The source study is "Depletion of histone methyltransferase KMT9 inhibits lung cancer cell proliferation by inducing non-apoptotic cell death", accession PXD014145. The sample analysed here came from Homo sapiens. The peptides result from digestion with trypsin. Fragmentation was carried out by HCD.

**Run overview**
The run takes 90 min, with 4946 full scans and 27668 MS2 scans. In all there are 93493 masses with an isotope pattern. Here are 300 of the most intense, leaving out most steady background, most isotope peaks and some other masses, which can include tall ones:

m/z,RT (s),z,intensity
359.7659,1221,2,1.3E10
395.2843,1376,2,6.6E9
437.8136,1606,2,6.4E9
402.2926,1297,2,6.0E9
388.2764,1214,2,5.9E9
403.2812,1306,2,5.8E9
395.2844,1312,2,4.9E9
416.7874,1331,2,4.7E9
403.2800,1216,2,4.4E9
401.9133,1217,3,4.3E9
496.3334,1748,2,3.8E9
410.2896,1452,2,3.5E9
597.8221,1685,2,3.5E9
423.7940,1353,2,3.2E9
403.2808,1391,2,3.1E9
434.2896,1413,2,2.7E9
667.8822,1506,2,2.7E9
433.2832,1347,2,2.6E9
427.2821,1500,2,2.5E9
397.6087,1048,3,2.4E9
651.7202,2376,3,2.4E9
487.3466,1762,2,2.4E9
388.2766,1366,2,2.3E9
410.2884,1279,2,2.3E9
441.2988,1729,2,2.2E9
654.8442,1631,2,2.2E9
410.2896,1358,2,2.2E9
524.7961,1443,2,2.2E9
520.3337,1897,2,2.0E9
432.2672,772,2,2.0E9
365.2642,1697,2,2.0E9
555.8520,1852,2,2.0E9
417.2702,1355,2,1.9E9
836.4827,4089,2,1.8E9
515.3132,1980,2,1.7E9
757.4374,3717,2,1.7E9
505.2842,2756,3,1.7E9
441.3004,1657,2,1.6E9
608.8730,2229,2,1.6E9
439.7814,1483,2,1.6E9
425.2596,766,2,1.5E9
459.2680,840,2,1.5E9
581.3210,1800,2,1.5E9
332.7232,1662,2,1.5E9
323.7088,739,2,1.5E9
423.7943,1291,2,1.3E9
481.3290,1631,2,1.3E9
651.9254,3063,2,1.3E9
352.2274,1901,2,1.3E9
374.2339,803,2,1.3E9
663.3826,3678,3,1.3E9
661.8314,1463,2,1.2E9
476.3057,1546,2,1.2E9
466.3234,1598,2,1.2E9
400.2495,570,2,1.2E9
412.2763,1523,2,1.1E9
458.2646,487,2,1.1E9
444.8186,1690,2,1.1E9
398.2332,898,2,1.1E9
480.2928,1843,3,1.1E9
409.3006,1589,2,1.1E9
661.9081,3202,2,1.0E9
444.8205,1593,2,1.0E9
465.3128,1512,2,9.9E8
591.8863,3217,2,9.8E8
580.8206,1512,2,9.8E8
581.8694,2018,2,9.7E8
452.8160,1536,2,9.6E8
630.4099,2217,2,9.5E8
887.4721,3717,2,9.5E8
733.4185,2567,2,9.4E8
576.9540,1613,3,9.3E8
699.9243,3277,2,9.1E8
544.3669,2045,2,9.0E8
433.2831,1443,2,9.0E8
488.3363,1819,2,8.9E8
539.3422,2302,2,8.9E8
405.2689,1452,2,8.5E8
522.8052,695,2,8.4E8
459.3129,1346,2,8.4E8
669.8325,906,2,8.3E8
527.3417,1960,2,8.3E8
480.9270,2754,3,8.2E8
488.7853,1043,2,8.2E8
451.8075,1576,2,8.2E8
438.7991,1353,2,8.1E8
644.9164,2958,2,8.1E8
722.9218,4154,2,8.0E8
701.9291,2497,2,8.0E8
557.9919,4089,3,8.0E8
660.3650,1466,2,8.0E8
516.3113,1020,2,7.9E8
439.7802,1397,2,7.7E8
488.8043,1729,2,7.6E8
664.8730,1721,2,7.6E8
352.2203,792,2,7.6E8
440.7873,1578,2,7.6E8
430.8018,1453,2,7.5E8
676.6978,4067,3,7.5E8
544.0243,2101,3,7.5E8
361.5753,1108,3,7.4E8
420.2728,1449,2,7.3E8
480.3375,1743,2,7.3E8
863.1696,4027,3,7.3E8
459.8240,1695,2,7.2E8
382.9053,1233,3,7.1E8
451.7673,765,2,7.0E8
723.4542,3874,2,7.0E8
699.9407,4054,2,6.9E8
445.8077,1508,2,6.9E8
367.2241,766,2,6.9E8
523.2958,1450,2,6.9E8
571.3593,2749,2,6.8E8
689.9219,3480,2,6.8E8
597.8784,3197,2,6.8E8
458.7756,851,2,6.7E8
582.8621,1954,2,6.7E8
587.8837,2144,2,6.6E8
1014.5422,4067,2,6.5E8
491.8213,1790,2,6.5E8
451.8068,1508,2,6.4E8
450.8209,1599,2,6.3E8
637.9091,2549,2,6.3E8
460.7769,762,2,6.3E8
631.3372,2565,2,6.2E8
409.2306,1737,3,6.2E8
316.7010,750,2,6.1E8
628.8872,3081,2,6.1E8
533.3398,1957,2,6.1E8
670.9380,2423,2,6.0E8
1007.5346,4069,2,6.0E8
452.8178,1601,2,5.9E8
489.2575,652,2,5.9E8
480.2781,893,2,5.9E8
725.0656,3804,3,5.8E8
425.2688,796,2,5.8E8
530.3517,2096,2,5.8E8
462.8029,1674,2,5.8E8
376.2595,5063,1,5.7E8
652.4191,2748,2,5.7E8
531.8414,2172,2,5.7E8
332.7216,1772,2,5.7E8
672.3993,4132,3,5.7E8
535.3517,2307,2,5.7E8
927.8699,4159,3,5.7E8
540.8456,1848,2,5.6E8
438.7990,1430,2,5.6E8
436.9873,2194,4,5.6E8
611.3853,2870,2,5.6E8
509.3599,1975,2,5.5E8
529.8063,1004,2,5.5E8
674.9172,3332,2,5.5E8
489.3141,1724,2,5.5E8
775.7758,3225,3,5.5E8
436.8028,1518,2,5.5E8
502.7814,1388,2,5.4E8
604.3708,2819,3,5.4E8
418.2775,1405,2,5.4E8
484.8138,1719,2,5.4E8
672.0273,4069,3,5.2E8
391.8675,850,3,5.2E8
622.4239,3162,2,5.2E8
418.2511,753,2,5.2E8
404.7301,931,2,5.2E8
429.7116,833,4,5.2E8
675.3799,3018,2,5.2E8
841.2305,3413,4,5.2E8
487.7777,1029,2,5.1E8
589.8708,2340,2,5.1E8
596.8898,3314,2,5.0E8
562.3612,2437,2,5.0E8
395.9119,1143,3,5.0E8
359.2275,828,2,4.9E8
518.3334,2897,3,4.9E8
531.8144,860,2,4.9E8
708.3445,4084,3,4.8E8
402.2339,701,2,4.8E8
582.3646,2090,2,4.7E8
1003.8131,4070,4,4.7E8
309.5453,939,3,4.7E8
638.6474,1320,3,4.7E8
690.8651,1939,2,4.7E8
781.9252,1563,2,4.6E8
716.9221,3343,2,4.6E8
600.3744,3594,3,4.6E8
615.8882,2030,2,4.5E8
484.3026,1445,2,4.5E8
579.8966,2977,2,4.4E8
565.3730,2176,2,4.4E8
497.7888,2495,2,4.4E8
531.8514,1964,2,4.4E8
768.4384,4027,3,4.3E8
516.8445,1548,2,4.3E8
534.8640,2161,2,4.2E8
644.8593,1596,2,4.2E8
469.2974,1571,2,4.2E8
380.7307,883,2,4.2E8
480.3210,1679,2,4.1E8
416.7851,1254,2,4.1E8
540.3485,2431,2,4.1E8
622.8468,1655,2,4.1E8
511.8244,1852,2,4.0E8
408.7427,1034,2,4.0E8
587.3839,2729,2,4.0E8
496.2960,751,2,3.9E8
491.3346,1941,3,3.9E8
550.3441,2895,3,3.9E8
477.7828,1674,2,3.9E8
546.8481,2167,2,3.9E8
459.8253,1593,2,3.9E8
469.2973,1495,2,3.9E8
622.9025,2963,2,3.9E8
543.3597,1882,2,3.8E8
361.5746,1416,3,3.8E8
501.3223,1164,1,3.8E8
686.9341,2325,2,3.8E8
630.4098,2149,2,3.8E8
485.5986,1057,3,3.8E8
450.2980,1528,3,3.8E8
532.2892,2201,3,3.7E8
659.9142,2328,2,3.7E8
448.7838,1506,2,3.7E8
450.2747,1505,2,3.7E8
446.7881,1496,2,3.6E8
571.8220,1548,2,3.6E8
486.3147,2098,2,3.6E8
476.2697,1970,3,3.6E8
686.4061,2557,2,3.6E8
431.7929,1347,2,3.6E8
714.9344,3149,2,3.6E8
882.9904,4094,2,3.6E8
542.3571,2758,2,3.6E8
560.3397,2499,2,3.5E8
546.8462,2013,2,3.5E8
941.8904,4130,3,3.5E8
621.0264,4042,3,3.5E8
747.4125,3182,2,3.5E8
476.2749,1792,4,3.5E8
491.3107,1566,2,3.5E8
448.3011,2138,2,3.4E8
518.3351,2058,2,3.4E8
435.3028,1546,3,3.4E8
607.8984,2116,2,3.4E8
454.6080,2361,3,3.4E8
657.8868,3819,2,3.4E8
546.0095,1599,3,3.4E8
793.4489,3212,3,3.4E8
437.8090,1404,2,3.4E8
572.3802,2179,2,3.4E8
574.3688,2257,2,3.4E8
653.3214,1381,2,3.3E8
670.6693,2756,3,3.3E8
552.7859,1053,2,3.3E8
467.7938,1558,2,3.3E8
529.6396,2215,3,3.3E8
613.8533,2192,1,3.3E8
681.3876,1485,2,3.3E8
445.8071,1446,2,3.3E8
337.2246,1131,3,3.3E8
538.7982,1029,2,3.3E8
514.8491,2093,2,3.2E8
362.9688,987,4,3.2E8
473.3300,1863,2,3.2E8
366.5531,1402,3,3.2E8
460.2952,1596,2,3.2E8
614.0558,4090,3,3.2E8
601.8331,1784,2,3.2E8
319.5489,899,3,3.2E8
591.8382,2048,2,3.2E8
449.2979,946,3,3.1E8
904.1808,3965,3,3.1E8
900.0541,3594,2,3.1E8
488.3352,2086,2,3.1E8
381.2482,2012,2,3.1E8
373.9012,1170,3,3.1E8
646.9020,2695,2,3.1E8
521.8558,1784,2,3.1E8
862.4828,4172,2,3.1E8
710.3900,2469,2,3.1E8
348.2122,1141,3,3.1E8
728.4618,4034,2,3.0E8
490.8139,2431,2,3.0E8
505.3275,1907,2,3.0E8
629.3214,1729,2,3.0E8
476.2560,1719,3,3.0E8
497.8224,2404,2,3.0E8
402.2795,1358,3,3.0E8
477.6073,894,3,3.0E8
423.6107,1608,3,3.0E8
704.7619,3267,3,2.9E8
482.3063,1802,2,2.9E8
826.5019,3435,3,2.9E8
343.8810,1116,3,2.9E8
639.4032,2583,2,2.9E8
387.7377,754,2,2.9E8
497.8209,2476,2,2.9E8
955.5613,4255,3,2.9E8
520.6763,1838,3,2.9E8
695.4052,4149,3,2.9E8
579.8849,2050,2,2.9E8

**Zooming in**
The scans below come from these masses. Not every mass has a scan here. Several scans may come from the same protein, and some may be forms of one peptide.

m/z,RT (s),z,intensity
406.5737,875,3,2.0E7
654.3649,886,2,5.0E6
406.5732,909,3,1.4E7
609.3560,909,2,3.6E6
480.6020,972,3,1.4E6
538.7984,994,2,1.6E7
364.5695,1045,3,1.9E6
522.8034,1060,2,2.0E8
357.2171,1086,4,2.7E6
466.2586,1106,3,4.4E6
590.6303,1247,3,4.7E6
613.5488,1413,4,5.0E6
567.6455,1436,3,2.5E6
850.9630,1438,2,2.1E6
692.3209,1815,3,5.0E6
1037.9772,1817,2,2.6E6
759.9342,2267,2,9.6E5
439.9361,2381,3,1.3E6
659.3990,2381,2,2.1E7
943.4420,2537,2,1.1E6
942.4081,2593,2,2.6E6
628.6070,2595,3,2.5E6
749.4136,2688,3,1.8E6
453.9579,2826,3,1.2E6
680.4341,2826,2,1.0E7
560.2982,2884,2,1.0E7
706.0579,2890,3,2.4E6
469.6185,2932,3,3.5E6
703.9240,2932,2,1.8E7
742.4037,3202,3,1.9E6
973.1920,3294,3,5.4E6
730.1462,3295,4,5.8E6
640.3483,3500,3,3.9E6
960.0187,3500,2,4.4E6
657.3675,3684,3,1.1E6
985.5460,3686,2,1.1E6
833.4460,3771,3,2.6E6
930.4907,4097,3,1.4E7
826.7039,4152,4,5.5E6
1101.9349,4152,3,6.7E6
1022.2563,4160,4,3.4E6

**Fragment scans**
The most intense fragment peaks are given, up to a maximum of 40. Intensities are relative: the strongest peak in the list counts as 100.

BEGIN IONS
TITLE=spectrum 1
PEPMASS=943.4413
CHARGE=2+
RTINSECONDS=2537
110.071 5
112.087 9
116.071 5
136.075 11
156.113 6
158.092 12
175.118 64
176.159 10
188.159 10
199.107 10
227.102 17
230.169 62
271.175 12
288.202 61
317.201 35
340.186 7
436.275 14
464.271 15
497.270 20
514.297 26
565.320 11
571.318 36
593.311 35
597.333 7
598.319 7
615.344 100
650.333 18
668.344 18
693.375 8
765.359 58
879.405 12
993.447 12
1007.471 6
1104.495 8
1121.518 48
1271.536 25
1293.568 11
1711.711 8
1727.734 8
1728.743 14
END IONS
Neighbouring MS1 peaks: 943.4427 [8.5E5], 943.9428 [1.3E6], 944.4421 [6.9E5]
Best candidate: [TMT6plex]-SFEGN[Deamidated]NNYDTPELR - secure, 99%
Assignments: 112.09: imm. R-NH3 | 136.08: imm. Y | 158.09: y1-NH3 | 175.12: y1 | 199.11: TP internal | 227.10: PE internal | 230.17: tag ion | 271.18: y2-NH3 | 288.20: y2 | 317.20: b1 | 340.19: PEL internal | 436.28: a2 | 464.27: b2 | 497.27: y4-NH3 | 514.30: y4 | 565.32: a3 | 593.31: b3 | 597.33: y5-H2O | 598.32: y5-NH3 | 615.34: y5 | 650.33: b4 | 765.36: b5 | 879.41: b6 | 993.45: b7 | 1007.47: y8 | 1104.50: y9-NH3 | 1121.52: y9 | 1271.54: b9 | 1293.57: y11

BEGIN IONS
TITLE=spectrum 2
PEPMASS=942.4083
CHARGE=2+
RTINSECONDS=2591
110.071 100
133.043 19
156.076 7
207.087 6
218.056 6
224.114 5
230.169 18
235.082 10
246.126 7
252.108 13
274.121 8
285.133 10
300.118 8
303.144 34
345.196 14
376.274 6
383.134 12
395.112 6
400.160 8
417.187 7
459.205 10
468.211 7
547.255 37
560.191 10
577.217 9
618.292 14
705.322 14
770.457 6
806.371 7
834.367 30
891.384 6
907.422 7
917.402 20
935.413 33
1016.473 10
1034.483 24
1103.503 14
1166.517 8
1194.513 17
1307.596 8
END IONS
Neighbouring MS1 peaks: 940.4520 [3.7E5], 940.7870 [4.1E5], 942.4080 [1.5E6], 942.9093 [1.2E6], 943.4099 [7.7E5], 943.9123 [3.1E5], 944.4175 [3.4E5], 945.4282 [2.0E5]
Best candidate: [TMT6plex]-DSDASETVC[Carbamidomethyl]LC[Carbamidomethyl]NHF - secure, 99%
Assignments: 110.07: imm. H | 133.04: imm. C(cam) | 224.11: NH-CO internal | 230.17: tag ion | 246.13: C[Carbamidomethyl]L-CO internal | 252.11: NH internal | 274.12: C[Carbamidomethyl]L internal | 285.13: y2-H2O | 303.14: y2 | 345.20: b1 | 400.16: y3-NH3 | 417.19: y3 | 547.26: b3 | 560.19: y4-NH3 | 577.22: y4 | 618.29: b4 | 705.32: b5 | 806.37: a6 | 834.37: b6 | 907.42: a7 | 917.40: b7-H2O | 935.41: b7 | 1016.47: b8-H2O | 1034.48: b8 | 1166.52: a9 | 1194.51: b9 | 1307.60: b10

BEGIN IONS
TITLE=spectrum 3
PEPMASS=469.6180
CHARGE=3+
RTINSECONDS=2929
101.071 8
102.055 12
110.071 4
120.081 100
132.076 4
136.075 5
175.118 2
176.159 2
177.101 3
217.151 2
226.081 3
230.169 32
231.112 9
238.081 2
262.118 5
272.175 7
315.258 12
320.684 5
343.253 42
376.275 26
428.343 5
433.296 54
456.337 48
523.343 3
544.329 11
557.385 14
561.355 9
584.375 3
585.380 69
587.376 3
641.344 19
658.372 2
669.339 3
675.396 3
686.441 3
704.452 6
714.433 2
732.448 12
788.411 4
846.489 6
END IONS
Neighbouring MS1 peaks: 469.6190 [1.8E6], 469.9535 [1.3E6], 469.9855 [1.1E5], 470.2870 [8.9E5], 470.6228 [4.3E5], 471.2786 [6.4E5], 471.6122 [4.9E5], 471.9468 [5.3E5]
Best candidate: [TMT6plex]-LLEFNQGK[TMT6plex] - secure, 99%
Assignments: 101.07: imm. Q | 102.06: imm. E | 120.08: imm. F | 217.15: y2++ | 230.17: tag ion | 262.12: FN internal | 315.26: a1 | 343.25: b1 | 376.28: y1 | 428.34: a2 | 433.30: y2 | 456.34: b2 | 544.33: y3-NH3 | 557.39: a3 | 561.36: y3 | 585.38: b3 | 658.37: y4-NH3 | 675.40: y4 | 704.45: a4 | 714.43: b4-H2O | 732.45: b4 | 846.49: b5

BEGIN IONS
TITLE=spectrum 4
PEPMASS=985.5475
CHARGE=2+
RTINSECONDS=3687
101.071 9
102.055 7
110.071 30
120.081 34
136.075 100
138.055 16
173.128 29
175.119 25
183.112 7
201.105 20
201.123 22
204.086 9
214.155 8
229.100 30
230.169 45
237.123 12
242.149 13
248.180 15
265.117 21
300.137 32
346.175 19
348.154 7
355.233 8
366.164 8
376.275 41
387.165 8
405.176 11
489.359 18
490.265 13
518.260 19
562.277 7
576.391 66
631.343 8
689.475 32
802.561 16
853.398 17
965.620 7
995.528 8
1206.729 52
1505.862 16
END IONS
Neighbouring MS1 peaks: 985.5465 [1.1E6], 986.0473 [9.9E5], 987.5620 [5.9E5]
Best candidate: VTYTPMAPGSYLISIK[TMT6plex] - secure, 99%
Assignments: 136.08: imm. Y | 173.13: a2 | 183.11: b2-H2O | 201.11: PM-CO internal | 201.12: b2 | 229.10: PM internal | 230.17: tag ion | 237.12: TY-CO internal | 265.12: TY internal | 300.14: PMA internal | 346.18: b3-H2O | 348.15: TYT-H2O internal | 366.16: TYT internal | 376.28: y1 | 405.18: PGSY internal | 489.36: y2 | 518.26: PGSYL internal | 576.39: y3 | 631.34: PGSYLI internal | 689.48: y4 | 802.56: y5 | 965.62: y6 | 1206.73: y9 | 1505.86: y12

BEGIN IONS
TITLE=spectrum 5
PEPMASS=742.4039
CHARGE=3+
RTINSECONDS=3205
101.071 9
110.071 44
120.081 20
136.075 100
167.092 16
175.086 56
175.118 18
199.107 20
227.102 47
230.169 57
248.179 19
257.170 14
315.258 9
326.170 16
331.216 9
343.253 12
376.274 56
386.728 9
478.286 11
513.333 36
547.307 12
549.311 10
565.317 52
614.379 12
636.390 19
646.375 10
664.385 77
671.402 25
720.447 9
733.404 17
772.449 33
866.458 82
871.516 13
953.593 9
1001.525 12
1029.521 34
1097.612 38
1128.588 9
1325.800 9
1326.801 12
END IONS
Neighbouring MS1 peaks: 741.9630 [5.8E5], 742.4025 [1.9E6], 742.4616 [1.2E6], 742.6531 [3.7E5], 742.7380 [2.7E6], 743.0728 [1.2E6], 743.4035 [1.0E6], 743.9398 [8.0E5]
Best candidate: [TMT6plex]-TFSVW[Oxidation]YVPEVTGTHK[TMT6plex] - probable, 90%
Assignments: 110.07: imm. H | 120.08: imm. F | 136.08: imm. Y | 199.11: PE-CO internal | 227.10: PE internal | 230.17: tag ion | 257.17: y2++ | 326.17: VPE internal | 331.22: b1 | 376.27: y1 | 386.73: y5++ | 478.29: b2 | 513.33: y2 | 547.31: b3-H2O | 549.31: y8++ | 565.32: b3 | 614.38: y3 | 636.39: a4 | 646.38: b4-H2O | 664.39: b4 | 671.40: y4 | 772.45: y5 | 866.46: b5 | 871.52: y6 | 1001.53: a6 | 1029.52: b6 | 1097.61: y8 | 1128.59: b7

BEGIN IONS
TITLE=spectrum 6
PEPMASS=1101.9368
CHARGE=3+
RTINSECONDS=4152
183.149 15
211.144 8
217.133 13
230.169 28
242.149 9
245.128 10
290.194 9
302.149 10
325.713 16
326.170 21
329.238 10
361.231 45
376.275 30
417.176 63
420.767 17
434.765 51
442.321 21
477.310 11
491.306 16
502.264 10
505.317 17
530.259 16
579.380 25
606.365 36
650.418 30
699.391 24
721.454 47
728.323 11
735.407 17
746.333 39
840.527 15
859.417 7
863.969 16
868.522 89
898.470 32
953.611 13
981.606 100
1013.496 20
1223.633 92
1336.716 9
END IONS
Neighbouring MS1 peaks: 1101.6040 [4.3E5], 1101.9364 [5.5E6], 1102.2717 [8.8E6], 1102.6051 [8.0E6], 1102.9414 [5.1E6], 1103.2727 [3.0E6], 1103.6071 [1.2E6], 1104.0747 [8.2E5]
Best candidate: [TMT6plex]-VLHAAFIPFGDITDIQIPLDYETEK[TMT6plex] - secure, 99%
Assignments: 183.15: IP-CO internal | 211.14: IP internal | 217.13: PF-CO internal | 230.17: tag ion | 242.15: IQ internal | 245.13: PF internal | 290.19: b3++ | 302.15: PFG internal | 325.71: b4++ | 326.17: PLD internal | 329.24: b1 | 361.23: b5++ | 376.28: y1 | 417.18: PFGD internal | 434.77: b6++ | 442.32: b2 | 491.31: b7++ | 505.32: y2 | 530.26: PFGDI internal | 579.38: b3 | 606.37: y3 | 650.42: b4 | 699.39: b11++ | 721.45: b5 | 735.41: y4 | 840.53: a6 | 863.97: b14++ | 868.52: b6 | 898.47: y5 | 953.61: a7 | 981.61: b7 | 1013.50: y6 | 1223.63: y8 | 1336.72: y9

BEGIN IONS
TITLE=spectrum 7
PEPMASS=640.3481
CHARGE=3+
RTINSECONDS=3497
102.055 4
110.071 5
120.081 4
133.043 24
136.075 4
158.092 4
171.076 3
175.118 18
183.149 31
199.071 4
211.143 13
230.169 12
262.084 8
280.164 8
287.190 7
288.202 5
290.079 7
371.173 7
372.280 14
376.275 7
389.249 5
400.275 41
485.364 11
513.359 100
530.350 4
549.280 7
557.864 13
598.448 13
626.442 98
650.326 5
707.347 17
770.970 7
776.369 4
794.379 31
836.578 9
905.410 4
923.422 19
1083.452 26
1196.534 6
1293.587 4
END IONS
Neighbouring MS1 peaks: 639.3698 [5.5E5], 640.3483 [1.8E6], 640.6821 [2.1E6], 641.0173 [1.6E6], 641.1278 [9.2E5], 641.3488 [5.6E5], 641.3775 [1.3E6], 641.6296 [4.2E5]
Best candidate: [TMT6plex]-GILIPLC[Carbamidomethyl]ESGTC[Carbamidomethyl]TLR - secure, 99%
Assignments: 102.06: imm. E | 133.04: imm. C(cam) | 158.09: y1-NH3 | 175.12: y1 | 183.15: IP-CO internal | 211.14: IP internal | 230.17: tag ion | 262.08: TC[Carbamidomethyl] internal | 287.19: b1 | 288.20: y2 | 290.08: C[Carbamidomethyl]E internal | 371.17: PLC[Carbamidomethyl] internal | 372.28: a2 | 389.25: y3 | 400.28: b2 | 485.36: a3 | 513.36: b3 | 549.28: y4 | 598.45: a4 | 626.44: b4 | 650.33: y5 | 707.35: y6 | 776.37: y7-H2O | 794.38: y7 | 836.58: b6 | 905.41: y8-H2O | 923.42: y8 | 1083.45: y9 | 1196.53: y10 | 1293.59: y11

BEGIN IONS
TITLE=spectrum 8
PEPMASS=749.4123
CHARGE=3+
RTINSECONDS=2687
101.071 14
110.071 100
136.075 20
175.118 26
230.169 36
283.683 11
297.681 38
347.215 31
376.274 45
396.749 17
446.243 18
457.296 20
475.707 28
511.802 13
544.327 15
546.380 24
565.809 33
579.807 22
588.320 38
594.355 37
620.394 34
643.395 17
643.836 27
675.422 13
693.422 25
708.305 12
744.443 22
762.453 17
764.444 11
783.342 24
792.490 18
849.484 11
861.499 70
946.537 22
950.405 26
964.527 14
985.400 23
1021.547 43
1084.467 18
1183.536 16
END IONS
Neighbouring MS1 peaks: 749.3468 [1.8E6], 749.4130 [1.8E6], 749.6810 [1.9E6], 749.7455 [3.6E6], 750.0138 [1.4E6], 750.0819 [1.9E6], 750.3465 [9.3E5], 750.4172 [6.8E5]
Best candidate: [TMT6plex]-SLNVTYGGHQVPGSPFK[TMT6plex] - secure, 99%
Assignments: 101.07: imm. Q | 110.07: imm. H | 136.08: imm. Y | 230.17: tag ion | 376.27: y1 | 544.33: b3 | 579.81: b9++ | 620.39: y3 | 643.40: b4 | 643.84: b10++ | 744.44: b5 | 764.44: y5 | 861.50: y6 | 964.53: b7 | 1021.55: b8

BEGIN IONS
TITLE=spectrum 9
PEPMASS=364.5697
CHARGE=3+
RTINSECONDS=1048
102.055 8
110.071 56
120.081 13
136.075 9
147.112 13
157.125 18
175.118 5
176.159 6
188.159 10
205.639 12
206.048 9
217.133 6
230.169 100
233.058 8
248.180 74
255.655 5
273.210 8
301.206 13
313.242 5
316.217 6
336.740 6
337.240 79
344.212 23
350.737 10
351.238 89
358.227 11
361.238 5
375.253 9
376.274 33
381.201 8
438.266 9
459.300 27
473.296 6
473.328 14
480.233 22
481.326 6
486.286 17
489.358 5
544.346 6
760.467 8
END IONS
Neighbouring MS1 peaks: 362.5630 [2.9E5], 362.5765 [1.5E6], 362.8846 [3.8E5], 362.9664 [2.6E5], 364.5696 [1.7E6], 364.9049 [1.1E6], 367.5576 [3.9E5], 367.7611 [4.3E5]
Best candidate: no reliable match

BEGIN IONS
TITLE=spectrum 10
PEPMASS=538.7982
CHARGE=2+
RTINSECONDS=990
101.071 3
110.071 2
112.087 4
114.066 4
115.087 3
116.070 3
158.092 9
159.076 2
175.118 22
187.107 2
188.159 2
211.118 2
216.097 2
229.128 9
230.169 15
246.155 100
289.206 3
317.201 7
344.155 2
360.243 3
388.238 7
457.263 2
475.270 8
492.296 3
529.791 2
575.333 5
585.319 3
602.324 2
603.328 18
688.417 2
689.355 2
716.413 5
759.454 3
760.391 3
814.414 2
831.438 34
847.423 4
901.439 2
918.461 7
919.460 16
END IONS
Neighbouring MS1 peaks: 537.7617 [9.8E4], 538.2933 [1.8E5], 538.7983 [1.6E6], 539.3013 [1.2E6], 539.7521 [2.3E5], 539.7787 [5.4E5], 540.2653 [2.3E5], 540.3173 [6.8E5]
Best candidate: [TMT6plex]-SASQLDAR - secure, 99%
Assignments: 101.07: imm. Q | 112.09: imm. R-NH3 | 158.09: y1-NH3 | 159.08: AS internal | 175.12: y1 | 216.10: SQ internal | 229.13: y2-NH3 | 230.17: tag ion | 246.16: y2 | 289.21: a1 | 317.20: b1 | 344.16: y3-NH3 | 360.24: a2 | 388.24: b2 | 457.26: b3-H2O | 475.27: b3 | 529.79: precursor-H2O++ | 575.33: a4 | 585.32: b4-H2O | 602.32: y5 | 603.33: b4 | 688.42: a5 | 689.36: y6 | 716.41: b5 | 760.39: y7 | 814.41: b6-NH3 | 831.44: b6

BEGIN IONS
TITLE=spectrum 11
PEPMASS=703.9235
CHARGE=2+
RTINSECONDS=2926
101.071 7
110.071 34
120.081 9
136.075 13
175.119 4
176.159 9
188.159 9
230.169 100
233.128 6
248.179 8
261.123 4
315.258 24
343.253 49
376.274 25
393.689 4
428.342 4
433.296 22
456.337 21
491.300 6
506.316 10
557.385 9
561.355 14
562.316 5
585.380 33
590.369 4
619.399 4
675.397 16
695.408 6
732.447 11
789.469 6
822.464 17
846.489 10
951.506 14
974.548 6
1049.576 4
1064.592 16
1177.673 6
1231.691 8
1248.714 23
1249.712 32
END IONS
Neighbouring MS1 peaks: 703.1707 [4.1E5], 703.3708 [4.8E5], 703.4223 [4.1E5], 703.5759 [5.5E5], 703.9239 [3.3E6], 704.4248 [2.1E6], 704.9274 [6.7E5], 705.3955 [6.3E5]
The same neutral mass as scan 3, in a different charge state and at about the same time. Shared peaks include scan 3's b2, b3, b4, b5, y1, y2, y3 and y4.
Best candidate: [TMT6plex]-LLEFNQGK[TMT6plex] - secure, 99%
Assignments: 101.07: imm. Q | 120.08: imm. F | 230.17: tag ion | 315.26: a1 | 343.25: b1 | 376.27: y1 | 428.34: a2 | 433.30: y2 | 456.34: b2 | 557.39: a3 | 561.36: y3 | 585.38: b3 | 675.40: y4 | 695.41: precursor-NH3++ | 732.45: b4 | 822.46: y5 | 846.49: b5 | 951.51: y6 | 974.55: b6 | 1064.59: y7

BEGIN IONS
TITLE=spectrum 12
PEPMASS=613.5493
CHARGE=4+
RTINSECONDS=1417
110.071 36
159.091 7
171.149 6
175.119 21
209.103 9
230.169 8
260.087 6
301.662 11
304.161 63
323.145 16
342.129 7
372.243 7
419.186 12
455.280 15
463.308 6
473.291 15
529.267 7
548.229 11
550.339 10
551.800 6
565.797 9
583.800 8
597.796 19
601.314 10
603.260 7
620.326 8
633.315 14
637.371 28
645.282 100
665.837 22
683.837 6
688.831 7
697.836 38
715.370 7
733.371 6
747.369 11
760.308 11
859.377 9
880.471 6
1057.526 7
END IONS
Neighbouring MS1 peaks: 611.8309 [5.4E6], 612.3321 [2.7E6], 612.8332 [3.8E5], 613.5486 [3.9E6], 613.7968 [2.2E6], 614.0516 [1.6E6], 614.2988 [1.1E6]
Best candidate: [TMT6plex]-AATM[Oxidation]TAAGHHAEVVVDPEDER - secure, 99%
Assignments: 110.07: imm. H | 175.12: y1 | 209.10: HA internal | 230.17: tag ion | 304.16: y2 | 323.15: y5++ | 342.13: DPE internal | 372.24: b2 | 419.19: y3 | 455.28: b3-H2O | 473.29: b3 | 529.27: b9++ | 548.23: y4 | 597.80: b10++ | 620.33: b4 | 633.32: b11++ | 645.28: y5 | 688.83: b12-H2O++ | 697.84: b12++ | 747.37: b13++ | 760.31: y6 | 859.38: y7 | 1057.53: b9

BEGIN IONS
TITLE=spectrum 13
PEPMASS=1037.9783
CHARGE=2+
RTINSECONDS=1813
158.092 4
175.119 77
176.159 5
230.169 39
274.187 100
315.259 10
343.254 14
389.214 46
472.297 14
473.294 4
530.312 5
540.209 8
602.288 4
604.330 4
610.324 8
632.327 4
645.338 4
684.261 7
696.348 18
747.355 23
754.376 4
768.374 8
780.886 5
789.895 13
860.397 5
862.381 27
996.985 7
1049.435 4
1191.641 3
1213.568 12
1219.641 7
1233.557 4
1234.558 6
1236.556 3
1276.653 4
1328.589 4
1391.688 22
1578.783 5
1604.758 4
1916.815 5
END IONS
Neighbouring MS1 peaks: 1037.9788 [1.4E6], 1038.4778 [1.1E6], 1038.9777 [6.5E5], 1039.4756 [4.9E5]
Best candidate: [TMT6plex]-IEC[Carbamidomethyl]DDK[TMT6plex]GDGSC[Trioxidation]DVR - probable, 90%
Assignments: 158.09: y1-NH3 | 175.12: y1 | 230.17: tag ion | 274.19: y2 | 315.26: a1 | 343.25: b1 | 389.21: y3 | 472.30: b2 | 473.29: DK[TMT6plex] internal | 530.31: DK[TMT6plex]G internal | 540.21: y4 | 604.33: a3 | 632.33: b3 | 645.34: DDK[TMT6plex]G internal | 684.26: y6 | 696.35: b8++ | 747.36: b4 | 768.37: b10++ | 862.38: b5 | 1191.64: a6 | 1213.57: y9 | 1219.64: b6 | 1276.65: b7 | 1328.59: y10 | 1391.69: b8

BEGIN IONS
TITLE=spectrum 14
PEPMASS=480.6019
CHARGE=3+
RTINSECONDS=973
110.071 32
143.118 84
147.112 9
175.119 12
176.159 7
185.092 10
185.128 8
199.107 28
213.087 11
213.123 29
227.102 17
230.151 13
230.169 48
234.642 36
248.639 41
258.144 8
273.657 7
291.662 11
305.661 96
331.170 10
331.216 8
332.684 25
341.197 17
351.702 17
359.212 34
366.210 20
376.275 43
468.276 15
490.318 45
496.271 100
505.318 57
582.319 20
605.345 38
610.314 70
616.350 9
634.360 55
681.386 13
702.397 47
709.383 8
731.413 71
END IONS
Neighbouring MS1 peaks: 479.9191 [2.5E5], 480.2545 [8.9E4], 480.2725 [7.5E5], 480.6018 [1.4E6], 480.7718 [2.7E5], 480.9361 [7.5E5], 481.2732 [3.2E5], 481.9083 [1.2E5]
Best candidate: [TMT6plex]-EHNVPEEK[TMT6plex] - secure, 99%
Assignments: 110.07: imm. H | 199.11: PE-CO internal | 227.10: PE internal | 230.17: tag ion | 248.64: b2++ | 305.66: b3++ | 331.22: a1 | 359.21: b1 | 366.21: y4++ | 376.28: y1 | 468.28: a2 | 496.27: b2 | 505.32: y2 | 582.32: a3 | 610.31: b3 | 616.35: y3-H2O | 634.36: y3 | 681.39: a4 | 709.38: b4 | 731.41: y4

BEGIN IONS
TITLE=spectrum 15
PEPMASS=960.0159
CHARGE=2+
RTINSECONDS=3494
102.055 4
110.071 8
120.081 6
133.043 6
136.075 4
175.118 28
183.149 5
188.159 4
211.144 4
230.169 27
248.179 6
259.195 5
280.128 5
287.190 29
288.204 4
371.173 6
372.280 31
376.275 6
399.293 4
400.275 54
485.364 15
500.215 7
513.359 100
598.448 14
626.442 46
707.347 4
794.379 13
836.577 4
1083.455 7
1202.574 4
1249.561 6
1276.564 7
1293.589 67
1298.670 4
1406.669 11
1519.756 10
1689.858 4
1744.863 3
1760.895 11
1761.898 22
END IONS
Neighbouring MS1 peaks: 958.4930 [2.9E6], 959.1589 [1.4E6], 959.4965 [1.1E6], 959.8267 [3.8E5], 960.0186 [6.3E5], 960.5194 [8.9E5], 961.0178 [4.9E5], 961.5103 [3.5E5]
Same neutral mass as scan 7, at another charge and at about the same time. The peaks in common include that scan's b4, b6, y1, y2, y6, y7, y9 and y11.
Best candidate: [TMT6plex]-GILIPLC[Carbamidomethyl]ESGTC[Carbamidomethyl]TLR - secure, 99%
Assignments: 102.06: imm. E | 133.04: imm. C(cam) | 175.12: y1 | 183.15: IP-CO internal | 211.14: IP internal | 230.17: tag ion | 259.20: a1 | 287.19: b1 | 288.20: y2 | 371.17: PLC[Carbamidomethyl] internal | 372.28: a2 | 400.28: b2 | 485.36: a3 | 500.22: PLC[Carbamidomethyl]E internal | 513.36: b3 | 598.45: a4 | 626.44: b4 | 707.35: y6 | 794.38: y7 | 836.58: b6 | 1083.46: y9 | 1276.56: y11-NH3 | 1293.59: y11 | 1406.67: y12 | 1519.76: y13

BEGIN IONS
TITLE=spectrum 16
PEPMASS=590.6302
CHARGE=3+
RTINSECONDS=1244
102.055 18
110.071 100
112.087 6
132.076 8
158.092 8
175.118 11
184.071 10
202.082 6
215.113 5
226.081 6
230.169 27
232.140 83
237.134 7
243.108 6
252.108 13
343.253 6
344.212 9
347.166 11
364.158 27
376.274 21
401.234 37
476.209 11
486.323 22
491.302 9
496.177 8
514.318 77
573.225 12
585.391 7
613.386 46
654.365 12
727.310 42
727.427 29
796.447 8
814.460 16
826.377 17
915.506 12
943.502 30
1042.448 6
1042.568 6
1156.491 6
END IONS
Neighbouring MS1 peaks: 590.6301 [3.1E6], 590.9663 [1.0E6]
Best candidate: unassigned

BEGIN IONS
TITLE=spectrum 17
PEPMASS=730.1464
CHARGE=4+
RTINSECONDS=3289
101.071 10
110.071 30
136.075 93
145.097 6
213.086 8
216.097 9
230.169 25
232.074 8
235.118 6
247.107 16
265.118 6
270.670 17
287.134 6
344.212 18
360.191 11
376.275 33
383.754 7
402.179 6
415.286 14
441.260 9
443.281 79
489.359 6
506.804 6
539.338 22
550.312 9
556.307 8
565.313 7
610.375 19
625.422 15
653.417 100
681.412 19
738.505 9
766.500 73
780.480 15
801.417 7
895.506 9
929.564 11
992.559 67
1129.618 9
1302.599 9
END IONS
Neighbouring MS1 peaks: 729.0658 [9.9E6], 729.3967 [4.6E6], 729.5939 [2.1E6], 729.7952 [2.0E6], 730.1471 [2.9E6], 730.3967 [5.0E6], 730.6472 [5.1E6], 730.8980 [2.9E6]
Best candidate: [TMT6plex]-NVPILYTASQAC[Carbamidomethyl]LQHPDVAAYK[TMT6plex] - secure, 99%
Assignments: 101.07: imm. Q | 110.07: imm. H | 136.08: imm. Y | 213.09: PD internal | 216.10: SQ internal | 230.17: tag ion | 232.07: AC[Carbamidomethyl] internal | 235.12: HP internal | 247.11: YT-H2O internal | 265.12: YT internal | 287.13: ASQ internal | 344.21: b1 | 376.28: y1 | 402.18: C[Carbamidomethyl]LQ internal | 415.29: a2 | 443.28: b2 | 539.34: y2 | 556.31: y8-H2O++ | 565.31: y8++ | 610.38: y3 | 625.42: a4 | 653.42: b4 | 681.41: y4 | 738.51: a5 | 766.50: b5 | 780.48: y5 | 801.42: y12++ | 895.51: y6 | 929.56: b6 | 992.56: y7 | 1129.62: y8

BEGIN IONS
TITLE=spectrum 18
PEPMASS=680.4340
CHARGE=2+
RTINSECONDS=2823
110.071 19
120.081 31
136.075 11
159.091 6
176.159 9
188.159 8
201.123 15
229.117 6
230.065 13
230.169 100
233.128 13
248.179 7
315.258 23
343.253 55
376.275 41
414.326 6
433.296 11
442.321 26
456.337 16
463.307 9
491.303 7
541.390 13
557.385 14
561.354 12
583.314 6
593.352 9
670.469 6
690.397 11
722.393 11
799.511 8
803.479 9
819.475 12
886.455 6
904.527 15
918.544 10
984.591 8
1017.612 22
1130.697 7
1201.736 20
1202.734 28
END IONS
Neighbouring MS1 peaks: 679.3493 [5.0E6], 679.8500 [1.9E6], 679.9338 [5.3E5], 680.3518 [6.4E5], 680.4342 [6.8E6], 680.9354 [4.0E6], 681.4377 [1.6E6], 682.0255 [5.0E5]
Best candidate: [TMT6plex]-LITLEQGK[TMT6plex] - probable, 95%
Assignments: 230.17: tag ion | 315.26: a1 | 343.25: b1 | 376.28: y1 | 433.30: y2 | 456.34: b2 | 557.39: b3 | 561.35: y3 | 670.47: b4 | 690.40: y4 | 799.51: b5 | 803.48: y5 | 904.53: y6 | 984.59: b7 | 1017.61: y7

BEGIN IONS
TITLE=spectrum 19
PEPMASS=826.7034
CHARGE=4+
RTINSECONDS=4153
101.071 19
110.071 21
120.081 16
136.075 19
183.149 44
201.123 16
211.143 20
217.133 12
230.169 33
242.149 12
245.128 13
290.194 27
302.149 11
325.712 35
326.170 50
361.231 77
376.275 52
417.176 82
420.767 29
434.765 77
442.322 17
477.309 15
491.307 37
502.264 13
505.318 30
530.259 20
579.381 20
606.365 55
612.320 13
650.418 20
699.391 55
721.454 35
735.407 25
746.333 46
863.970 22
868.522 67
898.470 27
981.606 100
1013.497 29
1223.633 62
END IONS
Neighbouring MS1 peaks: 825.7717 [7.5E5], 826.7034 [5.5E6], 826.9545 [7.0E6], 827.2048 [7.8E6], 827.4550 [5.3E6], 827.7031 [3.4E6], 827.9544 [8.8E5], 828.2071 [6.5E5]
Same neutral mass as scan 6, in a different charge state and at about the same time. The peaks in common include that scan's b14++, y1, y2, y3, y4, y5, y6 and y8.
Best candidate: [TMT6plex]-VLHAAFIPFGDITDIQIPLDYETEK[TMT6plex] - secure, 99%
Assignments: 101.07: imm. Q | 110.07: imm. H | 120.08: imm. F | 136.08: imm. Y | 183.15: IP-CO internal | 211.14: IP internal | 217.13: PF-CO internal | 230.17: tag ion | 242.15: IQ internal | 245.13: PF internal | 290.19: b3++ | 302.15: PFG internal | 325.71: b4++ | 326.17: PLD internal | 361.23: b5++ | 376.28: y1 | 417.18: PFGD internal | 434.77: b6++ | 442.32: b2 | 491.31: b7++ | 505.32: y2 | 530.26: PFGDI internal | 579.38: b3 | 606.37: y3 | 612.32: y8++ | 650.42: b4 | 699.39: b11++ | 721.45: b5 | 735.41: y4 | 863.97: b14++ | 868.52: b6 | 898.47: y5 | 981.61: b7 | 1013.50: y6 | 1223.63: y8

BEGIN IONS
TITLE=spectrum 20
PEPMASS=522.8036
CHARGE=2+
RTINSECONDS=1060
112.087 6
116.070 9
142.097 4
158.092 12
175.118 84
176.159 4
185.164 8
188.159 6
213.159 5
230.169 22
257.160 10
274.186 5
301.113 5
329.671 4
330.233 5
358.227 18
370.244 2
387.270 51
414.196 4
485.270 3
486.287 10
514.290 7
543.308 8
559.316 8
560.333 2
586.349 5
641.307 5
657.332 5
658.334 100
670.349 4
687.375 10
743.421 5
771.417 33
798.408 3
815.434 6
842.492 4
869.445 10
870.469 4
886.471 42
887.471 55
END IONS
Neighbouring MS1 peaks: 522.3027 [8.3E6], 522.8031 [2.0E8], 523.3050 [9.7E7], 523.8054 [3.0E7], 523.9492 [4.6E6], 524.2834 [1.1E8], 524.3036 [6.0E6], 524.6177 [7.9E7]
Best candidate: [TMT6plex]-QQGDLVR - secure, 99%
Assignments: 112.09: imm. R-NH3 | 158.09: y1-NH3 | 175.12: y1 | 185.16: LV-CO internal | 213.16: LV internal | 230.17: tag ion | 257.16: y2-NH3 | 274.19: y2 | 301.11: QGD internal | 330.23: a1 | 358.23: b1 | 370.24: y3-NH3 | 387.27: y3 | 414.20: QGDL internal | 485.27: y4-NH3 | 486.29: b2 | 514.29: precursor-NH3++ | 543.31: b3 | 559.32: y5 | 641.31: b4-NH3 | 658.33: b4 | 670.35: y6-NH3 | 687.38: y6 | 743.42: a5 | 771.42: b5

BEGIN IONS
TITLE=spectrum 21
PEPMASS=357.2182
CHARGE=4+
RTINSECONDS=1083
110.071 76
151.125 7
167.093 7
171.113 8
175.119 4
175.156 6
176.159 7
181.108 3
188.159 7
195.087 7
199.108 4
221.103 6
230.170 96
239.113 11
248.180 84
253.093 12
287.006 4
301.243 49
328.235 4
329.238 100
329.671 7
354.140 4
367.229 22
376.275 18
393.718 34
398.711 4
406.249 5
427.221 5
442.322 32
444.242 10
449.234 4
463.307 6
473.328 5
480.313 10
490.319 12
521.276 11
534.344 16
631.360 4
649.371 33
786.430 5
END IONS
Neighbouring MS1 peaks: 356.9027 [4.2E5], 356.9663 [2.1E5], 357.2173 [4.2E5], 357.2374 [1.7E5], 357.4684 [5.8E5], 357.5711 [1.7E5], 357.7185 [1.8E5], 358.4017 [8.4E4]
Best candidate: [TMT6plex]-VLPTHDASK[TMT6plex] - secure, 99%
Assignments: 110.07: imm. H | 171.11: PT-CO internal | 199.11: PT internal | 221.10: TH-H2O internal | 230.17: tag ion | 239.11: TH internal | 253.09: HD internal | 301.24: a1 | 329.24: b1 | 354.14: THD internal | 376.28: y1 | 393.72: y5++ | 442.32: b2 | 444.24: y6++ | 463.31: y2 | 534.34: y3 | 631.36: y4-H2O | 649.37: y4 | 786.43: y5

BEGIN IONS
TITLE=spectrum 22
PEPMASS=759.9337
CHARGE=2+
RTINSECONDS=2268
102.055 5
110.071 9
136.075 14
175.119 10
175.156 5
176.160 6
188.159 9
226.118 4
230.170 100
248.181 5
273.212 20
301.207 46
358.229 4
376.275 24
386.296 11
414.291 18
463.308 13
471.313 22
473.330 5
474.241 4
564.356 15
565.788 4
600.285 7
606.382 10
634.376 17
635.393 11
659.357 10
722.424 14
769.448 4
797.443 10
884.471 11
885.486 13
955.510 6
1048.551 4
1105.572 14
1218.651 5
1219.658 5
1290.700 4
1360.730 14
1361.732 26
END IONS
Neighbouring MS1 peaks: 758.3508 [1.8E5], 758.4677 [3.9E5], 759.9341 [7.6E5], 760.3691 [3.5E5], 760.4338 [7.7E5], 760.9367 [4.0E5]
Best candidate: unidentified

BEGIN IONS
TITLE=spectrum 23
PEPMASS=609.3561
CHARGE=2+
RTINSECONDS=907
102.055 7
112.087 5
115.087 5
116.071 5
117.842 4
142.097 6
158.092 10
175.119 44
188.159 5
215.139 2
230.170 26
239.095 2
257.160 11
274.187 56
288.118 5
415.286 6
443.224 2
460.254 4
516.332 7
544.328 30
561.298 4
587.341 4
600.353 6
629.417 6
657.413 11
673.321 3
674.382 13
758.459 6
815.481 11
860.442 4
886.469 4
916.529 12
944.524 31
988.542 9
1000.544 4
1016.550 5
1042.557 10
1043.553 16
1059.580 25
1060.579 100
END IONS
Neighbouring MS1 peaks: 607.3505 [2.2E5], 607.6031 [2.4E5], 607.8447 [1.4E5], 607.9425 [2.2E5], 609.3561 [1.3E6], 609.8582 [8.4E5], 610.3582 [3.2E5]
Best candidate: [TMT6plex]-KGEITGEVR - probable, 85% / K[TMT6plex]GEITGEVR - outside chance, 5%
Assignments for the first candidate: 102.06: imm. E | 112.09: imm. R-NH3 | 158.09: y1-NH3 | 175.12: y1 | 215.14: IT internal | 230.17: tag ion | 257.16: y2-NH3 | 274.19: y2 | 288.12: TGE internal | 415.29: b2 | 443.22: y4-NH3 | 460.25: y4 | 516.33: a3 | 544.33: b3 | 561.30: y5 | 600.35: precursor-H2O++ | 629.42: a4 | 657.41: b4 | 674.38: y6 | 758.46: b5 | 815.48: b6 | 860.44: y8 | 916.53: a7 | 944.52: b7

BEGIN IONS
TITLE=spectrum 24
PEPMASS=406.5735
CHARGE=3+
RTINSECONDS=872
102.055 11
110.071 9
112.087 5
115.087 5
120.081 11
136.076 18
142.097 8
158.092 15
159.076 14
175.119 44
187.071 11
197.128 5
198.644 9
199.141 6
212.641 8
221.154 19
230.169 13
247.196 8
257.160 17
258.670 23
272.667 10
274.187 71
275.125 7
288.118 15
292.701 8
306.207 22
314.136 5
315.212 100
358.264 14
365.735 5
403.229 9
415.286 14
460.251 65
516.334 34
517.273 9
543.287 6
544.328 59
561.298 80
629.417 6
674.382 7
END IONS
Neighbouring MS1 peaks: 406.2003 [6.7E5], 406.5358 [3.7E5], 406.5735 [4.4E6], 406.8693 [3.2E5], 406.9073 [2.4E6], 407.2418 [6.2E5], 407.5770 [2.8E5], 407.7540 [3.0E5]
Same neutral mass as scan 23, at another charge. A modification may sit on another residue here, which would move the fragments between the two sites. Recurring here: that scan's b2, b3, y1, y2, y4, y5 and y6.
Best candidate: K[TMT6plex]GEITGEVR - uncertain, 55% / K[TMT6plex]GELTGEVR - outside chance, 20% / [TMT6plex]-KGEITGEVR - outside chance, 20%
Assignments for the first candidate: 102.06: imm. E | 112.09: imm. R-NH3 | 158.09: y1-NH3 | 159.08: TG internal | 175.12: y1 | 187.07: GE internal | 199.14: b2-H2O++ | 230.17: tag ion | 257.16: y2-NH3 | 272.67: b3++ | 274.19: y2 | 288.12: TGE internal | 403.23: y3 | 415.29: b2 | 460.25: y4 | 516.33: a3 | 543.29: y5-H2O | 544.33: b3 | 561.30: y5 | 674.38: y6

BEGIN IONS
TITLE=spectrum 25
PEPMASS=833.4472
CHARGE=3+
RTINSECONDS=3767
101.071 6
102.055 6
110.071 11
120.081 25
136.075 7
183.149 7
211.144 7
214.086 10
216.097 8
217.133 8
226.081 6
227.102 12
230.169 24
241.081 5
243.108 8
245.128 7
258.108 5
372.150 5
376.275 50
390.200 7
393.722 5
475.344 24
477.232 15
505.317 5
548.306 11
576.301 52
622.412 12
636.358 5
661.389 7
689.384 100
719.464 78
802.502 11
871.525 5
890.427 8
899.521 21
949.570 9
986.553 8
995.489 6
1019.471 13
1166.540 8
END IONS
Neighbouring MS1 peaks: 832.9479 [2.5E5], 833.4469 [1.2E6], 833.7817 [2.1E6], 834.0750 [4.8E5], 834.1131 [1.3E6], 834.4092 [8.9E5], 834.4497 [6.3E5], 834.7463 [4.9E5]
Best candidate: [TMT6plex]-C[Carbamidomethyl]SVLPLSQNQEFM[Oxidation]PFVK[TMT6plex] - secure, 99%
Assignments: 101.07: imm. Q | 102.06: imm. E | 120.08: imm. F | 183.15: LP-CO internal | 211.14: LP internal | 216.10: SQ internal | 217.13: PF-CO internal | 230.17: tag ion | 243.11: QN internal | 245.13: PF internal | 258.11: QE internal | 372.15: NQE internal | 376.28: y1 | 390.20: b1 | 475.34: y2 | 477.23: b2 | 548.31: a3 | 576.30: b3 | 622.41: y3 | 661.39: a4 | 689.38: b4 | 719.46: y4 | 802.50: y5-CH4SO | 871.53: a6 | 899.52: b6 | 949.57: y6-CH4SO | 986.55: b7
Likely co-fragmented peptide: [TMT6plex]-LTDSEDEFPEITEEMEK[TMT6plex] (3+), giving 505.32: y2 | 636.36: y3 | 890.43: b6 | 995.49: y6 | 1019.47: b7 | 1166.54: b8

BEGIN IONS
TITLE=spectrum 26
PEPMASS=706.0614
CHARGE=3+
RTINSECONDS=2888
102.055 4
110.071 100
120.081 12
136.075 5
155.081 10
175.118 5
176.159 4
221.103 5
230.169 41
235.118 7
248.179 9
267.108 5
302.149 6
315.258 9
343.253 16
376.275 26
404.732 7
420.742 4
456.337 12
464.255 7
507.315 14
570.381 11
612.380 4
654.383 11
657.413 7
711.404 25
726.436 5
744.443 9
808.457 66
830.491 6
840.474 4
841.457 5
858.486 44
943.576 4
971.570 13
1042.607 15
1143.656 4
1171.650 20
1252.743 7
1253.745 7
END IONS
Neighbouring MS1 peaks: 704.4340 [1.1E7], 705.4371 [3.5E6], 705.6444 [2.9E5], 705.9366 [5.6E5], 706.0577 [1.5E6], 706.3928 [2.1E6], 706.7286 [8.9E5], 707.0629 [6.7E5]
Best candidate: [TMT6plex]-LLNSSNIAEHPGFMK[TMT6plex] - secure, 99%
Assignments: 102.06: imm. E | 110.07: imm. H | 120.08: imm. F | 155.08: PG internal | 230.17: tag ion | 235.12: HP internal | 267.11: EH internal | 302.15: PGF internal | 315.26: a1 | 343.25: b1 | 376.28: y1 | 404.73: y5++ | 456.34: b2 | 507.32: y2 | 570.38: b3 | 654.38: y3 | 657.41: b4 | 711.40: y4 | 726.44: b5-H2O | 744.44: b5 | 808.46: y5 | 830.49: a6 | 840.47: b6-H2O | 841.46: b6-NH3 | 858.49: b6 | 943.58: a7 | 971.57: b7 | 1042.61: b8 | 1143.66: a9 | 1171.65: b9

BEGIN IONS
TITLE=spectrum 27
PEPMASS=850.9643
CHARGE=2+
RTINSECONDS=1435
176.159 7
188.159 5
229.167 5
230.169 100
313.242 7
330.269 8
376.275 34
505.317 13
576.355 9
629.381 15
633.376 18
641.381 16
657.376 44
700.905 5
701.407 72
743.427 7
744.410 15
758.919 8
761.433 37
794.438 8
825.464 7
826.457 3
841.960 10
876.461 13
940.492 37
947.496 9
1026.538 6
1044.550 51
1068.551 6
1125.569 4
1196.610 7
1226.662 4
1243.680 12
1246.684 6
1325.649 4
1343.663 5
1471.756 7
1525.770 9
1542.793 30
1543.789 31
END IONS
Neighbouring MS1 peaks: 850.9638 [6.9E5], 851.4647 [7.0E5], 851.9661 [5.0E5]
Best candidate: [Acetyl]-AADK[TMT6plex]PADQGAEK[TMT6plex] - secure, 99%
Assignments: 230.17: tag ion | 376.28: y1 | 505.32: y2 | 576.36: y3 | 629.38: a4 | 633.38: y4 | 641.38: ADK[TMT6plex]P internal | 657.38: b4 | 701.41: y9++ | 743.43: y5-H2O | 744.41: y5-NH3 | 758.92: y10++ | 761.43: y5 | 794.44: y11++ | 825.46: b6 | 841.96: precursor-H2O++ | 876.46: y6 | 940.49: b7 | 947.50: y7 | 1026.54: y8-H2O | 1044.55: y8 | 1068.55: b8 | 1125.57: b9 | 1196.61: b10 | 1325.65: b11

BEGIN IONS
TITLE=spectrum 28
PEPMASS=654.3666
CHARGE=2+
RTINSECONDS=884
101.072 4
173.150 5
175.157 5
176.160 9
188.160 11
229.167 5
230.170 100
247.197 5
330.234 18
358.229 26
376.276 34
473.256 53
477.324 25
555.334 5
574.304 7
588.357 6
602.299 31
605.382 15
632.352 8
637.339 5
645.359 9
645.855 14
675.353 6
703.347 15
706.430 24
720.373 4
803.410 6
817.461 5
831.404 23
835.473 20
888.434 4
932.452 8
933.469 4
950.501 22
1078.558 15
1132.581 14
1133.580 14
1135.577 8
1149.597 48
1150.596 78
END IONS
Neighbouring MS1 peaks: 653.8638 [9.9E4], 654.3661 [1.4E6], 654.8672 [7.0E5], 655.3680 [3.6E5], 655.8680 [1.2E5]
Best candidate: [TMT6plex]-QDETQTK[TMT6plex] - secure, 99%
Assignments: 101.07: imm. Q | 230.17: tag ion | 330.23: a1 | 358.23: b1 | 376.28: y1 | 473.26: b2 | 477.32: y2 | 574.30: a3 | 588.36: y3-NH3 | 602.30: b3 | 605.38: y3 | 645.36: precursor-H2O++ | 645.86: precursor-NH3++ | 675.35: a4 | 703.35: b4 | 706.43: y4 | 803.41: a5 | 817.46: y5-H2O | 831.40: b5 | 835.47: y5 | 932.45: b6 | 933.47: y6-NH3 | 950.50: y6

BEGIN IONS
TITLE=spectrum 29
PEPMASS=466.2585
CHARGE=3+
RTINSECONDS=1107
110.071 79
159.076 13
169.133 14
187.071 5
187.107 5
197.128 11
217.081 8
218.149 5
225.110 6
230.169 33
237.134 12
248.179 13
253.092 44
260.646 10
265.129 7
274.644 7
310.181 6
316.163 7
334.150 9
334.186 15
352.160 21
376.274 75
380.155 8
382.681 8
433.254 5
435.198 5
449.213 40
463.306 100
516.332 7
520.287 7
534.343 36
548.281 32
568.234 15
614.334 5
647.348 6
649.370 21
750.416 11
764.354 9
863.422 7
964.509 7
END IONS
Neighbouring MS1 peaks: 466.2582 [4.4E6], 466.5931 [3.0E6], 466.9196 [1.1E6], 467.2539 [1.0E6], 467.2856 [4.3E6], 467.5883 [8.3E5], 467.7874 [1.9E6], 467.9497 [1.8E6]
Best candidate: VPVHDVTDASK[TMT6plex] - secure, 98%
Assignments: 110.07: imm. H | 159.08: AS internal | 169.13: a2 | 187.07: DA internal | 197.13: b2 | 217.08: TD internal | 230.17: tag ion | 237.13: VH internal | 253.09: HD internal | 274.64: b5++ | 334.19: PVH internal | 352.16: VHD internal | 376.27: y1 | 433.25: b4 | 449.21: PVHD internal | 463.31: y2 | 516.33: y3-H2O | 520.29: a5 | 534.34: y3 | 548.28: b5 | 647.35: b6 | 649.37: y4 | 750.42: y5 | 863.42: b8 | 964.51: y7

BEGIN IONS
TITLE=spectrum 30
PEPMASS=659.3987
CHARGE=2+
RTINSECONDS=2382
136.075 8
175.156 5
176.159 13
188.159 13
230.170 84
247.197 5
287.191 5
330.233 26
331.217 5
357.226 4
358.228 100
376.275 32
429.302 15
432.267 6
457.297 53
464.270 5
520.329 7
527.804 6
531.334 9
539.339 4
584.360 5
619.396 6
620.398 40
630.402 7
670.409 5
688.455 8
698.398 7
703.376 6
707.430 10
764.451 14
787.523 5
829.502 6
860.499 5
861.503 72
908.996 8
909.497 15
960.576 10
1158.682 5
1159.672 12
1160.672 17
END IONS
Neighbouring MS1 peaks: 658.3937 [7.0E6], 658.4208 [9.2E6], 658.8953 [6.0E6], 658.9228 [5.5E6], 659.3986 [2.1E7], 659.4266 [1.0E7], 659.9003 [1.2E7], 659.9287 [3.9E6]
Against scan 8, this peptide measures about 928.43 Da lighter. The peaks in common include scan 8's y1, y3, y5 and y6.
Best candidate: [TMT6plex]-QVPGSPFK[TMT6plex] - secure, 99%
Assignments: 230.17: tag ion | 330.23: a1 | 358.23: b1 | 376.28: y1 | 429.30: a2 | 457.30: b2 | 620.40: y3 | 670.41: a5 | 698.40: b5 | 707.43: y4 | 764.45: y5 | 861.50: y6 | 960.58: y7

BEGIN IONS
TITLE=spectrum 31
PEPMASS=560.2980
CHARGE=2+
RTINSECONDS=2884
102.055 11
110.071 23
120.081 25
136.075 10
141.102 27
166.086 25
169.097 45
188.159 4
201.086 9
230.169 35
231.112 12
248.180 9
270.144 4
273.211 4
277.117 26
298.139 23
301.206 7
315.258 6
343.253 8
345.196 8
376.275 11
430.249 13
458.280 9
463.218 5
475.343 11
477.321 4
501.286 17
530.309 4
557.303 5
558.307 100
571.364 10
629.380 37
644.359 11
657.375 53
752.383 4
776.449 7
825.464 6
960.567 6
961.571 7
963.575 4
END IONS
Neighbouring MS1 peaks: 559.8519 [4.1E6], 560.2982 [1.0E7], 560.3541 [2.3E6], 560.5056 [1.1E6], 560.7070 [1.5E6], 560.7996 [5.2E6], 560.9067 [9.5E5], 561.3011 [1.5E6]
Best candidate: [TMT6plex]-AEAGVPAEF - secure, 99%
Assignments: 102.06: imm. E | 120.08: imm. F | 141.10: PA-CO internal | 166.09: y1 | 169.10: PA internal | 201.09: EA internal | 230.17: tag ion | 273.21: a1 | 277.12: y2-H2O | 298.14: PAE internal | 301.21: b1 | 430.25: b2 | 463.22: y4 | 501.29: b3 | 530.31: a4 | 558.31: b4 | 629.38: a5 | 657.38: b5 | 825.46: b7

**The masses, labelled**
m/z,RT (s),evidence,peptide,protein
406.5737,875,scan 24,K[TMT6plex]GEITGEVR (site uncertain),FLNA (or a close relative)
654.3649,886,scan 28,[TMT6plex]-QDETQTK[TMT6plex],CTNNA1
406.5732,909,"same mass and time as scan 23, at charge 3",[TMT6plex]-KGEITGEVR (site uncertain),FLNA (or a close relative)
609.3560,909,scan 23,[TMT6plex]-KGEITGEVR (site uncertain),FLNA (or a close relative)
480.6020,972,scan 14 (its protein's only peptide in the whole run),[TMT6plex]-EHNVPEEK[TMT6plex],STXBP5 (rests on one peptide)
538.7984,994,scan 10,[TMT6plex]-SASQLDAR,ADGRG6
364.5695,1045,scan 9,unknown,-
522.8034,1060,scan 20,[TMT6plex]-QQGDLVR,GARS1
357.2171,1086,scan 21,[TMT6plex]-VLPTHDASK[TMT6plex],FLNA
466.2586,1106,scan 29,VPVHDVTDASK[TMT6plex],FLNA
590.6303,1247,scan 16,unknown,-
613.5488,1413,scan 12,[TMT6plex]-AATM[Oxidation]TAAGHHAEVVVDPEDER,BYSL
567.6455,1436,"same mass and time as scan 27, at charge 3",[Acetyl]-AADK[TMT6plex]PADQGAEK[TMT6plex],CNOT10
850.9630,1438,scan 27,[Acetyl]-AADK[TMT6plex]PADQGAEK[TMT6plex],CNOT10
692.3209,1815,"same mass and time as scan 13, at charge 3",[TMT6plex]-IEC[Carbamidomethyl]DDK[TMT6plex]GDGSC[Trioxidation]DVR,FLNA (or a close relative)
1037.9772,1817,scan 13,[TMT6plex]-IEC[Carbamidomethyl]DDK[TMT6plex]GDGSC[Trioxidation]DVR,FLNA (or a close relative)
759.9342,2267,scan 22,unknown,-
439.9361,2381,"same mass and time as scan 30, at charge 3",[TMT6plex]-QVPGSPFK[TMT6plex],FLNA
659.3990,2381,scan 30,[TMT6plex]-QVPGSPFK[TMT6plex],FLNA
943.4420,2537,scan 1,[TMT6plex]-SFEGN[Deamidated]NNYDTPELR,NRP1
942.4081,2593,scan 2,[TMT6plex]-DSDASETVC[Carbamidomethyl]LC[Carbamidomethyl]NHF,ADGRG6
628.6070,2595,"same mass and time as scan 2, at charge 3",[TMT6plex]-DSDASETVC[Carbamidomethyl]LC[Carbamidomethyl]NHF,ADGRG6
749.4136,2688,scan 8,[TMT6plex]-SLNVTYGGHQVPGSPFK[TMT6plex],FLNA
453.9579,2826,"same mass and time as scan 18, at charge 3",[TMT6plex]-LITLEQGK[TMT6plex],ALDH6A1
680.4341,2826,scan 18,[TMT6plex]-LITLEQGK[TMT6plex],ALDH6A1
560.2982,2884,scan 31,[TMT6plex]-AEAGVPAEF,FLNA
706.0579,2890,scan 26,[TMT6plex]-LLNSSNIAEHPGFMK[TMT6plex],CNOT10
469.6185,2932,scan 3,[TMT6plex]-LLEFNQGK[TMT6plex],GARS1
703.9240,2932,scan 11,[TMT6plex]-LLEFNQGK[TMT6plex],GARS1
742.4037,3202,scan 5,[TMT6plex]-TFSVW[Oxidation]YVPEVTGTHK[TMT6plex],FLNA
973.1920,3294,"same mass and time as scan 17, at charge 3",[TMT6plex]-NVPILYTASQAC[Carbamidomethyl]LQHPDVAAYK[TMT6plex],CTNNA1
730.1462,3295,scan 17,[TMT6plex]-NVPILYTASQAC[Carbamidomethyl]LQHPDVAAYK[TMT6plex],CTNNA1
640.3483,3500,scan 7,[TMT6plex]-GILIPLC[Carbamidomethyl]ESGTC[Carbamidomethyl]TLR,BYSL
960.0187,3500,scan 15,[TMT6plex]-GILIPLC[Carbamidomethyl]ESGTC[Carbamidomethyl]TLR,BYSL
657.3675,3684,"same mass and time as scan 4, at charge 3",VTYTPMAPGSYLISIK[TMT6plex],FLNA
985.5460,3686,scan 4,VTYTPMAPGSYLISIK[TMT6plex],FLNA
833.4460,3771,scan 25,[TMT6plex]-C[Carbamidomethyl]SVLPLSQNQEFM[Oxidation]PFVK[TMT6plex],GARS1
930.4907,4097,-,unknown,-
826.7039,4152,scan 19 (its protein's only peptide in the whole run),[TMT6plex]-VLHAAFIPFGDITDIQIPLDYETEK[TMT6plex],PPIE (rests on one peptide)
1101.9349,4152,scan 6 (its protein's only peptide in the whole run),[TMT6plex]-VLHAAFIPFGDITDIQIPLDYETEK[TMT6plex],PPIE (rests on one peptide)
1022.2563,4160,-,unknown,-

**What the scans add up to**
- Scans 2 and 10: 2 peptides of Adhesion G-protein coupled receptor G6 (ADGRG6, Q86SQ4). These scans cover residues 827-840 and 852-859 of its 1221 residues.
- Scans 3, 11, 20 and 25: 3 peptides of Glycine--tRNA ligase (GARS1, P41250). These scans cover residues 73-79, 311-318 and 616-632 of its 739 residues.
- Scans 4, 5, 8, 13, 21, 23, 24, 29, 30 and 31: 9 peptides of Filamin-A (FLNA, P21333). These scans cover residues 341-355, 621-634, 1423-1450, 1539-1547, 1801-1809, 2251-2259 and 2485-2500 of its 2647 residues. 2 of the peptides could also come from a close relative.
- Scans 7, 12 and 15: 2 peptides of Bystin (BYSL, Q13895). These scans cover residues 111-131 and 289-303 of its 437 residues.
- Scans 17 and 28: 2 peptides of Catenin alpha-1 (CTNNA1, P35221). These scans cover residues 217-238 and 875-881 of its 906 residues.
- Scans 26 and 27: 2 peptides of CCR4-NOT transcription complex subunit 10 (CNOT10, Q9H9A5). These scans cover residues 2-13 and 272-286 of its 744 residues.